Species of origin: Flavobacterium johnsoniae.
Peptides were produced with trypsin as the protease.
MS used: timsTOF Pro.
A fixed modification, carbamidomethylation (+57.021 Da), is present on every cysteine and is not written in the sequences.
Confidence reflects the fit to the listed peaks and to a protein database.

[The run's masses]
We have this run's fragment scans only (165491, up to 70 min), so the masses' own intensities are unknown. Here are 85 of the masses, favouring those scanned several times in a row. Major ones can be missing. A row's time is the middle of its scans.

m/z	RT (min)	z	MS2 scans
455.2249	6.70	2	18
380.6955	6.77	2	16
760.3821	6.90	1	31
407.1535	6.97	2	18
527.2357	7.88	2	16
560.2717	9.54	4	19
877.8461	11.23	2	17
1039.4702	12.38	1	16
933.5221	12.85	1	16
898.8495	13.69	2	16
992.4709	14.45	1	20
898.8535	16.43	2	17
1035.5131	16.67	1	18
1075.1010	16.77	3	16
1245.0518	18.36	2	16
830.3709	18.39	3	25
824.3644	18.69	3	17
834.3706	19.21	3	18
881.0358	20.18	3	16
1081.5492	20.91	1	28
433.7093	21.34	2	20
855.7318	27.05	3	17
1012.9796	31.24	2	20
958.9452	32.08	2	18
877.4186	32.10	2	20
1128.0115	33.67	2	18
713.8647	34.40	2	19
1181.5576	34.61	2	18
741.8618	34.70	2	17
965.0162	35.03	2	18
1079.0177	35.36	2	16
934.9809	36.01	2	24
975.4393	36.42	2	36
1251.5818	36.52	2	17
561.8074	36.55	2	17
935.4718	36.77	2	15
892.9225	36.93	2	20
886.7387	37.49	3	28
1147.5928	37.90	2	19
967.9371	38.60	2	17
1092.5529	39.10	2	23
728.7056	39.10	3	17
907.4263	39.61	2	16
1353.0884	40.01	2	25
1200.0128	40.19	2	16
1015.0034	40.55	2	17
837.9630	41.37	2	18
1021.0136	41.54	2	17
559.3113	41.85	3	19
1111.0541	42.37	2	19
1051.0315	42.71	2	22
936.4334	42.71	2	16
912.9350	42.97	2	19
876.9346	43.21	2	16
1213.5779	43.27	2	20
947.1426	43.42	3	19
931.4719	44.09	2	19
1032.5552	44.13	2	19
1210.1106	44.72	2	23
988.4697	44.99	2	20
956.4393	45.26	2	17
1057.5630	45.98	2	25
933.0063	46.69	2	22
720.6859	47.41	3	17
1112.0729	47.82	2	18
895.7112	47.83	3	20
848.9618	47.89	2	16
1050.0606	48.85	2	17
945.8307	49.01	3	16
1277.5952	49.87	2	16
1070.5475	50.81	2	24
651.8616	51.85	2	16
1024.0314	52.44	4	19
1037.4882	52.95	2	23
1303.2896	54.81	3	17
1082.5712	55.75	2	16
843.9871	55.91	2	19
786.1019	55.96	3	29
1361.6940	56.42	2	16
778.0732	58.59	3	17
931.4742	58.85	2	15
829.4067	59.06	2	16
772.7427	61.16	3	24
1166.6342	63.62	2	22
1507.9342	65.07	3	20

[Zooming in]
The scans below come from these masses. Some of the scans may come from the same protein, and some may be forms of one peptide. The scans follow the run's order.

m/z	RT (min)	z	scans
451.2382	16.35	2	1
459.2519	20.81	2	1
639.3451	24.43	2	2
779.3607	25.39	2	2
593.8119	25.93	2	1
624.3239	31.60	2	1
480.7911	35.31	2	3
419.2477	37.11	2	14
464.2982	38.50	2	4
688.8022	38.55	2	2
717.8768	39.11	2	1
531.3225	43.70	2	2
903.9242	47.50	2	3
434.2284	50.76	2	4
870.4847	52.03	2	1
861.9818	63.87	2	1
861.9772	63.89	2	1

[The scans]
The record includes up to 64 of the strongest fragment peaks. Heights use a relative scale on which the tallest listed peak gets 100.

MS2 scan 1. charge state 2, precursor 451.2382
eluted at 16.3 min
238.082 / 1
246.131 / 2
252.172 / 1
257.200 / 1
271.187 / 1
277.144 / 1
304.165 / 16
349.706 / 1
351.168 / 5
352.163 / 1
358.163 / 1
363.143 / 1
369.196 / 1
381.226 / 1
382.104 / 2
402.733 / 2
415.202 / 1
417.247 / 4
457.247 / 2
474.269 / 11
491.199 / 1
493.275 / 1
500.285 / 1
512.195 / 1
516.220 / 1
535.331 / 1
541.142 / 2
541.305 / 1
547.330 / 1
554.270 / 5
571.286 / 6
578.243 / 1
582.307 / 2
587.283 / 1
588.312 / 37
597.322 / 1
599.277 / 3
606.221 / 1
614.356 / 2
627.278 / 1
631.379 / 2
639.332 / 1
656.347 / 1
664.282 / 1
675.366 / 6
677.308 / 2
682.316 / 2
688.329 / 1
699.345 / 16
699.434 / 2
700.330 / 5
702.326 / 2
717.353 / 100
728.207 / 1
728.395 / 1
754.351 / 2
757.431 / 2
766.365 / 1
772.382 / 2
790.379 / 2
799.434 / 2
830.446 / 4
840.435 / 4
Ions assigned:
304.165: y2
417.247: y3
457.247: y4-NH3
474.269: y4
571.286: y5-NH3
588.312: y5
699.345: y6-H2O
700.330: y6-NH3
717.353: y6
830.446: y7
Candidates:
1. AIENGLER (99%)

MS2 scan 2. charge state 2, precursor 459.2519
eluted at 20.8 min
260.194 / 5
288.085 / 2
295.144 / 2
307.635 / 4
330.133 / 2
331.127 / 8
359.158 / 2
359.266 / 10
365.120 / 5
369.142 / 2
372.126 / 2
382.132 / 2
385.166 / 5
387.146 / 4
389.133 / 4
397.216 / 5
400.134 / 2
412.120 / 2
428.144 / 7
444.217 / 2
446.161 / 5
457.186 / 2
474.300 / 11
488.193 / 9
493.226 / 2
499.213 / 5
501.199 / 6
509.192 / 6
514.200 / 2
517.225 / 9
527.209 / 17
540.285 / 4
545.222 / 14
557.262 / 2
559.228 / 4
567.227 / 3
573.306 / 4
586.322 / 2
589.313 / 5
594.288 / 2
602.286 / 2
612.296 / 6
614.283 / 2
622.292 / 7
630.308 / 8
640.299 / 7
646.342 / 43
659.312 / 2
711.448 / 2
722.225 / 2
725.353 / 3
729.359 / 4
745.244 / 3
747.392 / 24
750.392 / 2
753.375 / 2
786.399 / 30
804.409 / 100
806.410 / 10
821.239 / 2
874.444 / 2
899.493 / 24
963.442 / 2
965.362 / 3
Ions assigned:
260.194: y2
288.085: int GDD
330.133: int DDV
331.127: int GTGD
359.266: y3
389.133: int TGDD
444.217: b5
474.300: y4
559.228: b6
589.313: y5
640.299: b7-H2O
646.342: y6
747.392: y7
753.375: b8-H2O
786.399: y8-H2O
804.409: y8
Candidates:
1. LGTGDDVIK (99%)

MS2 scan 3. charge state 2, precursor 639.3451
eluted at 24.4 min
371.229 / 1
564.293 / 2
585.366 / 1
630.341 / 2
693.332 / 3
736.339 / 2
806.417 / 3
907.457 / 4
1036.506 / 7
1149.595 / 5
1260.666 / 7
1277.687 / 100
Ions assigned:
371.229: b3
564.293: y4
585.366: b5
630.341: prec-H2O^2+
693.332: y5
806.417: y6
907.457: y7
1036.506: y8
1149.595: y9
1277.687: prec
Candidates:
1. KLETIENQFR (99%)

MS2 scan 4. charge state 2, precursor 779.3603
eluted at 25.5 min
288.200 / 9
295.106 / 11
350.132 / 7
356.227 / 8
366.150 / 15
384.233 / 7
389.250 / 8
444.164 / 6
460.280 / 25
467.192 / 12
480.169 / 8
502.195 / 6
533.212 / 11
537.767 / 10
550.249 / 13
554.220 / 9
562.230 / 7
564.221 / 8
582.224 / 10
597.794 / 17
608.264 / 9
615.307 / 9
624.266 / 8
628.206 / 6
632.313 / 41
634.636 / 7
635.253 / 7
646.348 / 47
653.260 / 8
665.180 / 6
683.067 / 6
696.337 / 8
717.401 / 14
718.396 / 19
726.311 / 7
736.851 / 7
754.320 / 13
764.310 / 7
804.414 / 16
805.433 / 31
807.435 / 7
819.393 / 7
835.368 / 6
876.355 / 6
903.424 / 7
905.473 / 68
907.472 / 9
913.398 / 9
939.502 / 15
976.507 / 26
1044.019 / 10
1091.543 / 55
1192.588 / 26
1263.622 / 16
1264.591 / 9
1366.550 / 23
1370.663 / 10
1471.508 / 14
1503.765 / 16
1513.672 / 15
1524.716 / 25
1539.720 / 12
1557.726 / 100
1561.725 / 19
Ions assigned:
288.200: y2
295.106: b2
366.150: b3
389.250: y3
460.280: y4
467.192: b4
537.767: y11-NH3^2+
564.221: b5-H2O
582.224: b5
632.313: y13^2+
635.253: b6-H2O
646.348: y6
653.260: b6
717.401: y7
726.311: a7
754.320: b7
804.414: y8
905.473: y9
976.507: y10
1091.543: y11
1192.588: y12
1263.622: y13
1557.726: prec
Candidates:
1. YMATDATSAGEATLR (99%)

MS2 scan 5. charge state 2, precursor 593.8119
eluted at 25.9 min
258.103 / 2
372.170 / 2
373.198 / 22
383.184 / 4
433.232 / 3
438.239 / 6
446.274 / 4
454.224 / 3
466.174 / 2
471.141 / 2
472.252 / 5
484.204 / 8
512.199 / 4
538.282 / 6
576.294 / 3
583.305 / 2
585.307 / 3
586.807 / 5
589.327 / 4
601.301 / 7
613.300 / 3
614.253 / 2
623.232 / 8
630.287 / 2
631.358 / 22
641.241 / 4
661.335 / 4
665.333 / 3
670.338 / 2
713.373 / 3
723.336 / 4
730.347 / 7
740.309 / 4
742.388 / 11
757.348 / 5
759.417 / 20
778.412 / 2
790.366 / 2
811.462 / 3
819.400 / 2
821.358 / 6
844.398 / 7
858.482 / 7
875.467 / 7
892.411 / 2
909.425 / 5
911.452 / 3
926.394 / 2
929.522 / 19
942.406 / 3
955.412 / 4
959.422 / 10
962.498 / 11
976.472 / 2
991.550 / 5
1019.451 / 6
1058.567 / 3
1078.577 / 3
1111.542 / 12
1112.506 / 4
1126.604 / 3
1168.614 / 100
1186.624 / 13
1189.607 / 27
Ions assigned:
372.170: int GQW
446.274: y3
585.307: prec-NH3^2+
613.300: b6
631.358: y5
742.388: y6-NH3
759.417: y6
858.482: y7
909.425: b8-H2O
929.522: y8
1058.567: y9
1186.624: prec
Candidates:
1. QEAVQGQWIK (99%)

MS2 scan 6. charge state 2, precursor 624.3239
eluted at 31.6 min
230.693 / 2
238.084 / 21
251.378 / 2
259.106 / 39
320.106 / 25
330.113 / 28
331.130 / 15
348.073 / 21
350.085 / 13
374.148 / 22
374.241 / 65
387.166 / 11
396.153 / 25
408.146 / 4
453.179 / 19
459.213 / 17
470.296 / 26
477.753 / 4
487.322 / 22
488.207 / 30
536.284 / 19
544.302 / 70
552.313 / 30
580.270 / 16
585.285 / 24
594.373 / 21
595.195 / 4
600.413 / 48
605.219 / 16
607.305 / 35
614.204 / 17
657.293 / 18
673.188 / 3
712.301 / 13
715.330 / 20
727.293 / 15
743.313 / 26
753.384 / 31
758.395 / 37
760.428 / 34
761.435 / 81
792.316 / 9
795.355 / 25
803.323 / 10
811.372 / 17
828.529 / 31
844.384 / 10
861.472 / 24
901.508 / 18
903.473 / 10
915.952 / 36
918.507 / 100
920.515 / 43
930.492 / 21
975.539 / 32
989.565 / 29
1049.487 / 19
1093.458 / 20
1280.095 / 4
Ions assigned:
259.106: b3
374.241: y3
387.166: b5
470.296: y4-NH3
487.322: y4
488.207: b6
600.413: y5
743.313: b8-H2O
760.428: y6
861.472: y7
918.507: y8
Candidates:
1. GSNAGTCLINLK (99%)

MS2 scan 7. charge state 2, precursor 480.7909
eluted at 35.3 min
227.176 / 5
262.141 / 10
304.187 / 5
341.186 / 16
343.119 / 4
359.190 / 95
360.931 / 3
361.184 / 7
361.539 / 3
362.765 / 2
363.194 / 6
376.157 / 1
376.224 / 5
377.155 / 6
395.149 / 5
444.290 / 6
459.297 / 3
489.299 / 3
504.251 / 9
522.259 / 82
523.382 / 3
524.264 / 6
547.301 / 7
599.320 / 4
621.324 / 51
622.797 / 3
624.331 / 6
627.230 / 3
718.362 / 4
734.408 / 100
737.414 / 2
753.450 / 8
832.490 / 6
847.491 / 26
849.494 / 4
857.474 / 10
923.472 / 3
Ions assigned:
227.176: b2
262.141: y2
341.186: y3-H2O
359.190: y3
376.224: int LVY
504.251: y4-H2O
522.259: y4
621.324: y5
734.408: y6
847.491: y7
Candidates:
1. LILVYPDK (99%)

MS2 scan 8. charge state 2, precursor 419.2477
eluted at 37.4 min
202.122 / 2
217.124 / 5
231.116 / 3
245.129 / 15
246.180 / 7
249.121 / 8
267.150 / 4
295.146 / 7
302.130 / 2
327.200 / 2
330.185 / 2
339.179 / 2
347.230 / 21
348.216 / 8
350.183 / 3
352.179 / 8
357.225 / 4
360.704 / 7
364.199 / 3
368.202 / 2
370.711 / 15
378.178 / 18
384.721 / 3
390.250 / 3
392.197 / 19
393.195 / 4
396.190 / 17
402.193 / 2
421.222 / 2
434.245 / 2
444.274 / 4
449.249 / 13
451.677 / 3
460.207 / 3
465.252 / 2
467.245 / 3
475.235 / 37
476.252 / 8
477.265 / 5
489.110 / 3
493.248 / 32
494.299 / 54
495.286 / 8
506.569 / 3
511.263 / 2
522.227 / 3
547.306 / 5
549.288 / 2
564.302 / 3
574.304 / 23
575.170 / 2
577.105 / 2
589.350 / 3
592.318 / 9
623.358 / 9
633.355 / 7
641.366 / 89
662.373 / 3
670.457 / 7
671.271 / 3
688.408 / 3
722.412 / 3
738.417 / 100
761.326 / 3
Ions assigned:
245.129: int PF
246.180: y2
267.150: int FF-CO
295.146: int FF
347.230: y3
360.704: y6-H2O^2+
392.197: int PFF
396.190: int FFT
477.265: y4-NH3
493.248: int PFFT
494.299: y4
574.304: b5-H2O
592.318: b5
623.358: y5-H2O
641.366: y5
738.417: y6
Candidates:
1. VPFFTVK (99%)

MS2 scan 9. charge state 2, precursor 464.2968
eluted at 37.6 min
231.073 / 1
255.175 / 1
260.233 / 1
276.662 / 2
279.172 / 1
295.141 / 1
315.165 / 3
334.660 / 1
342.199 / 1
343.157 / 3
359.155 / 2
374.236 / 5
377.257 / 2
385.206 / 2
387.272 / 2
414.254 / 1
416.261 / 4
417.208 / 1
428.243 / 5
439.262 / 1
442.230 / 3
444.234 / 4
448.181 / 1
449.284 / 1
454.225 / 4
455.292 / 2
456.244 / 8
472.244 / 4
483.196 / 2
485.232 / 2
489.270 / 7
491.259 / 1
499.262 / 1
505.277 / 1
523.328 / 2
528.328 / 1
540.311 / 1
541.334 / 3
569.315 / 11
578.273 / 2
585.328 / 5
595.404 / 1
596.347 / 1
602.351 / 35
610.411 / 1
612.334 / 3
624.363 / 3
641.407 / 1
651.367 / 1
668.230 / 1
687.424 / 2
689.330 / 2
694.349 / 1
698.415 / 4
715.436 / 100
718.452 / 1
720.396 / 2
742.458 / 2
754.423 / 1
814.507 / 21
Ions assigned:
374.236: y3
455.292: prec-H2O^2+
456.244: int ILDN
472.244: y4-NH3
489.270: y4
585.328: y5-NH3
602.351: y5
651.367: b6-NH3
698.415: y6-NH3
715.436: y6
814.507: y7
Candidates:
1. LVILDNIK (95%)

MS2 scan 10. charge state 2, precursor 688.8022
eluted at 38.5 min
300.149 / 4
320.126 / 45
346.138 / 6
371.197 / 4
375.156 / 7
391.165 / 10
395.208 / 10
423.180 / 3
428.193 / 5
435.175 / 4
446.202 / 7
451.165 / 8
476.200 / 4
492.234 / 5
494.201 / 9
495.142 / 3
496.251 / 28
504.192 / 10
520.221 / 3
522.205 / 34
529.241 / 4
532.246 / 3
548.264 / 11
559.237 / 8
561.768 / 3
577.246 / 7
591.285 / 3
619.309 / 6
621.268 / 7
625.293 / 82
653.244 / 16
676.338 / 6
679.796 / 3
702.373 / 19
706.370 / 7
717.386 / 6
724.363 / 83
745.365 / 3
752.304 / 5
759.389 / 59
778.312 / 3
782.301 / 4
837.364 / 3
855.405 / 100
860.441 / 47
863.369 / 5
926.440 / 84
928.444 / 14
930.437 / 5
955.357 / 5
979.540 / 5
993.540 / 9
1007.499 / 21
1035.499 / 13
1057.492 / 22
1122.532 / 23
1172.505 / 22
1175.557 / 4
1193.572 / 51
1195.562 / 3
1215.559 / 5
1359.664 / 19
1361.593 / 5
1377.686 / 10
Ions assigned:
320.126: b3
395.208: y3
451.165: b4
496.251: y4
504.192: b5-H2O
522.205: b5
529.241: y9^2+
625.293: y5
653.244: b6
679.796: prec-H2O^2+
724.363: y6
752.304: b7
855.405: y7
926.440: y8
1057.492: y9
1172.505: y10
Candidates:
1. GFDMAMVETGYR (99%)
Probable co-eluting peptide: ALADFTGPLTEDK, charge 2, m/z 689.35; its peaks: y4 492.234, b6 619.309, y7 759.389, y8 860.441, y9 1007.499, y10 1122.532, y11 1193.572

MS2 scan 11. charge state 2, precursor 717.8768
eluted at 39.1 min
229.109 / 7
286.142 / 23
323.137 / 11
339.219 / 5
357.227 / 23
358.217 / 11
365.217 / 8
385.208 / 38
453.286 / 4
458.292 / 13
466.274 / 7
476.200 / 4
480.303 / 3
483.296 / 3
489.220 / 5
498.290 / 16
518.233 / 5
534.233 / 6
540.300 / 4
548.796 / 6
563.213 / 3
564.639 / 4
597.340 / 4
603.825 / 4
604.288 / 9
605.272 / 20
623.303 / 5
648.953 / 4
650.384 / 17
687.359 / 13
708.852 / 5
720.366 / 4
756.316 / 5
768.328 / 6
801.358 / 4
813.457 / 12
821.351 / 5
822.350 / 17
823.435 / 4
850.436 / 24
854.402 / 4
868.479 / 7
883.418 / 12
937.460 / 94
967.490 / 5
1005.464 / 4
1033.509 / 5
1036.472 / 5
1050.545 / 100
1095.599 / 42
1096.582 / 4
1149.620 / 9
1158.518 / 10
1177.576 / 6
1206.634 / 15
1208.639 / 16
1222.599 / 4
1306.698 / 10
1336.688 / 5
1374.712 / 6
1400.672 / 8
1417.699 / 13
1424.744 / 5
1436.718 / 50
Ions assigned:
286.142: b3
385.208: b4
458.292: y4
498.290: b5
603.825: y11^2+
687.359: y6
850.436: y7
937.460: y8
1033.509: y9-NH3
1050.545: y9
1149.620: y10
1158.518: b11-NH3
1206.634: y11
Candidates:
1. DIGVISYNDTPLK (99%)

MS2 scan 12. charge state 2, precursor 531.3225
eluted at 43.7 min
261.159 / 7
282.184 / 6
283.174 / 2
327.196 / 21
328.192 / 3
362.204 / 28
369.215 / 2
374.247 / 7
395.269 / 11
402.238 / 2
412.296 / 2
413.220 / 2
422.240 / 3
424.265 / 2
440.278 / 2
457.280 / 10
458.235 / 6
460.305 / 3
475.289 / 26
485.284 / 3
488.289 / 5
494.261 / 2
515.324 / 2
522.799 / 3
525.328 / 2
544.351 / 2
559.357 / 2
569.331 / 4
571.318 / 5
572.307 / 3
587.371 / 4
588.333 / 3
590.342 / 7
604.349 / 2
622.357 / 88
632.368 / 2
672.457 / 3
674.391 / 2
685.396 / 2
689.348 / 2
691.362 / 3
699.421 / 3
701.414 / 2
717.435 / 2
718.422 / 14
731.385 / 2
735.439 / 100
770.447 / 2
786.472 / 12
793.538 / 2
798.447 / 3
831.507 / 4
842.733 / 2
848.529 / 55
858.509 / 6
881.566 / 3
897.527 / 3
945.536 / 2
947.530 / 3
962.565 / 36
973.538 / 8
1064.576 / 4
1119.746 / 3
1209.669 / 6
Ions assigned:
261.159: y2
362.204: y3
374.247: int ILF
412.296: a4
440.278: b4
457.280: y4-H2O
475.289: y4
488.289: int NILF
522.799: prec-NH3^2+
604.349: y5-H2O
622.357: y5
717.435: y6-H2O
718.422: y6-NH3
735.439: y6
831.507: y7-NH3
848.529: y7
897.527: b8-H2O
945.536: y8-NH3
962.565: y8
Candidates:
1. VNILFLTNK (99%)

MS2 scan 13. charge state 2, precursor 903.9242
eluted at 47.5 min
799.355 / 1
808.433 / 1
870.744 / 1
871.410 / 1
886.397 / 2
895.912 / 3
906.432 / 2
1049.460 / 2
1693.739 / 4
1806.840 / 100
Ions assigned:
1693.739: y14
1806.840: prec
Candidates:
1. IPSINSFSEEFYMSR (60%)

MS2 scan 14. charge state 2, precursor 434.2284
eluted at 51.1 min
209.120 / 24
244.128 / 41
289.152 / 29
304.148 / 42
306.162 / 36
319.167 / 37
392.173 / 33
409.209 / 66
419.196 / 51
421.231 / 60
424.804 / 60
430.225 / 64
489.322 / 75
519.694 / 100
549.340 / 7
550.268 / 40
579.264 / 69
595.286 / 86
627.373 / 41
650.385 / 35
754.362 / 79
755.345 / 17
Ions assigned: none made
Candidates: unidentified

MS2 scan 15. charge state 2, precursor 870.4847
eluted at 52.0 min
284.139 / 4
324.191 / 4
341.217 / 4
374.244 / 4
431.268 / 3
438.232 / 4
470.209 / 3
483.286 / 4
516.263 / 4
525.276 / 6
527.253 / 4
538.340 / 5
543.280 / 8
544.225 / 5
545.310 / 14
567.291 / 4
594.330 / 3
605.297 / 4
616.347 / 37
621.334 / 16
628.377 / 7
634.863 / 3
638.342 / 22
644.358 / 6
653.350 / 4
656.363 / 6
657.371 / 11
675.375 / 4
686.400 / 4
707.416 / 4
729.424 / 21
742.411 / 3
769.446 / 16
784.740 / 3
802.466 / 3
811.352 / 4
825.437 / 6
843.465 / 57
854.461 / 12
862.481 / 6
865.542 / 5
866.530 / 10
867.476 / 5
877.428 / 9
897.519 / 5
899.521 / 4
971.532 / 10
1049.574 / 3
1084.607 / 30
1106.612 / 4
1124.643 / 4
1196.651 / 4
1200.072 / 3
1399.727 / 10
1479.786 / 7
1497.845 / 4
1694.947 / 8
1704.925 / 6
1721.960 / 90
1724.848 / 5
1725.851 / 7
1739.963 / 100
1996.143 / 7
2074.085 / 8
Ions assigned:
324.191: b3-NH3
341.217: b3
374.244: y3
431.268: y4
438.232: b4-H2O
525.276: b5-H2O
543.280: b5
545.310: y5
616.347: y6
638.342: b6-H2O
656.363: b6
729.424: y7
769.446: b7
843.465: y8
897.519: b8
971.532: y9
1084.607: y10
1106.612: b10-H2O
1124.643: b10
1399.727: y13
1739.963: prec
Candidates:
1. QIVDSILQNIANGNLK (99%)

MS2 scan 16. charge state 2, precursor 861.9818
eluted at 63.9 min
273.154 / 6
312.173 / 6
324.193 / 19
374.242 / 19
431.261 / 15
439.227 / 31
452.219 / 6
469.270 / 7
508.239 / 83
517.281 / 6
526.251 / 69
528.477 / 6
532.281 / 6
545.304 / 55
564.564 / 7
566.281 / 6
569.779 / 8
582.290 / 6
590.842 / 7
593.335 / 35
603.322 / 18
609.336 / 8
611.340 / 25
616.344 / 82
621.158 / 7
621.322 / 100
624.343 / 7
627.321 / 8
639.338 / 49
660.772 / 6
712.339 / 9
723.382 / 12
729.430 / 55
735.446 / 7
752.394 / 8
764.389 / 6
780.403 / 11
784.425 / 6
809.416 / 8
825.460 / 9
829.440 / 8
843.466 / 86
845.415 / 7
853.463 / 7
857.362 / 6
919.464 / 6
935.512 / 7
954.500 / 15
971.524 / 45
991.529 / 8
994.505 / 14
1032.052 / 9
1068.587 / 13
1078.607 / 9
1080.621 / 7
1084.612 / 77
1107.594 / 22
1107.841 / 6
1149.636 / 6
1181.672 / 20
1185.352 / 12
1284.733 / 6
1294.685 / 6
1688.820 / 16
Relative to scan 15, this peptide measures about 17.01 Da lighter. The peaks in common include that scan's y3, y4, y5, y6, y7, y8, y9 and y10.
Ions assigned:
324.193: b3
374.242: y3
431.261: y4
439.227: b4
508.239: b5-H2O
526.251: b5
545.304: y5
590.842: y11-NH3^2+
611.340: a6
616.344: y6
621.322: b6-H2O
639.338: b6
729.430: y7
843.466: y8
853.463: prec-NH3^2+
954.500: y9-NH3
971.524: y9
994.505: b9
1084.612: y10
1107.594: b10
1284.733: y12
Candidates:
1. [-17.0265]-QIVDSILQNIANGNLK (90%)

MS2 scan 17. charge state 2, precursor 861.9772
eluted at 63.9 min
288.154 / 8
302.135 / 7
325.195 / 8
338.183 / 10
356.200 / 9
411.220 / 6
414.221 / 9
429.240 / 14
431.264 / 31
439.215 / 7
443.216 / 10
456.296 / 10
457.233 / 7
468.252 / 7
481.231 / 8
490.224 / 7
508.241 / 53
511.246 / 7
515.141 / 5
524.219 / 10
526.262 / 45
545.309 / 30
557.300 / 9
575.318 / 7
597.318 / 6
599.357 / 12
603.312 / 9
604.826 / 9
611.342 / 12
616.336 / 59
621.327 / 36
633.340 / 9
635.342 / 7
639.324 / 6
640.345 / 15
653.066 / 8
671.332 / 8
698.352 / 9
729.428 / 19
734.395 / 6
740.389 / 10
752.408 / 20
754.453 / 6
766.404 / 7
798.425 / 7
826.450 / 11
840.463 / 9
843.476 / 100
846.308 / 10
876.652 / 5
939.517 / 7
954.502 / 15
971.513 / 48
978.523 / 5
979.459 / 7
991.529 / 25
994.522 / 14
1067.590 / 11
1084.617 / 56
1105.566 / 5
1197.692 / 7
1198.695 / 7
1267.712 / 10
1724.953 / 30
The same precursor as scan 16 and at about the same time. Shared peaks include that scan's b9, y4, y5, y6, y7, y8, y9 and y10.
Ions assigned:
302.135: int VDS
431.264: y4
439.215: b4
508.241: b5-H2O
545.309: y5
599.357: y11^2+
611.342: a6
616.336: y6
621.327: b6-H2O
639.324: b6
729.428: y7
734.395: b7-H2O
752.408: b7
826.450: y8-NH3
843.476: y8
954.502: y9-NH3
971.513: y9
994.522: b9
1067.590: y10-NH3
1084.617: y10
1197.692: y11
1198.695: y11 13C
1267.712: y12-NH3
Candidates:
1. [-17.0265]-QIVDSILQNIANGNLK (99%)

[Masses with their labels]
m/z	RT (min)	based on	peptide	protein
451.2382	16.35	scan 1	AIENGLER	Hypothetical lipoprotein (A5FFK2)
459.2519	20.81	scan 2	LGTGDDVIK	Transcriptional regulator, GntR family (A0A1M6Z887)
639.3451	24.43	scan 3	KLETIENQFR	Hypothetical lipoprotein (A5FFK2)
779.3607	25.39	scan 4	YMATDATSAGEATLR	Transporter, hydrophobe/amphiphile efflux-1 (HAE1) family (A5FBL0)
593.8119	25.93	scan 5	QEAVQGQWIK	Hypothetical lipoprotein (A5FFK2)
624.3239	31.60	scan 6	GSNAGTCLINLK	Transporter, hydrophobe/amphiphile efflux-1 (HAE1) family (A5FBL0)
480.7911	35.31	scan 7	LILVYPDK	Transcriptional regulator, GntR family (A0A1M6Z887)
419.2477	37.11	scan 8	VPFFTVK	Hypothetical lipoprotein (A5FFK2)
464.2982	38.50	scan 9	LVILDNIK	Transcriptional regulator, GntR family (A0A1M6Z887)
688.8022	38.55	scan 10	GFDMAMVETGYR	Hypothetical lipoprotein (A5FFK2)
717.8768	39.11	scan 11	DIGVISYNDTPLK	Transcriptional regulator, GntR family (A0A1M6Z887)
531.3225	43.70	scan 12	VNILFLTNK	Transcriptional regulator, GntR family (A0A1M6Z887)
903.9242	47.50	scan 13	IPSINSFSEEFYMSR (uncertain)	Transcriptional regulator, GntR family (A0A1M6Z887), if the peptide is right
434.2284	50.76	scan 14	unknown	-
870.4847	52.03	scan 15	QIVDSILQNIANGNLK	Transcriptional regulator, GntR family (A0A1M6Z887)
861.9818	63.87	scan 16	[-17.0265]-QIVDSILQNIANGNLK	Transcriptional regulator, GntR family (A0A1M6Z887)
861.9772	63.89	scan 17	[-17.0265]-QIVDSILQNIANGNLK	Transcriptional regulator, GntR family (A0A1M6Z887)

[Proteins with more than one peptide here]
- Scans 1, 3, 5, 8 and 10: 5 peptides of Hypothetical lipoprotein (Fjoh_2993, A5FFK2). These scans cover residues 20-29, 35-56, 82-89 and 140-146 of its 157 residues.
- Scans 2, 7, 9, 11, 12, 15, 16 and 17: 6 peptides of Transcriptional regulator, GntR family (SAMN05444388_11287, A0A1M6Z887). These scans cover residues 18-33, 87-95, 175-191, 217-224 and 291-303 of its 346 residues. Scan 13 may belong here too.
- Scans 4 and 6: 2 peptides of Transporter, hydrophobe/amphiphile efflux-1 (HAE1) family (Fjoh_4408, A5FBL0). These scans cover residues 77-91 and 624-635 of its 1068 residues.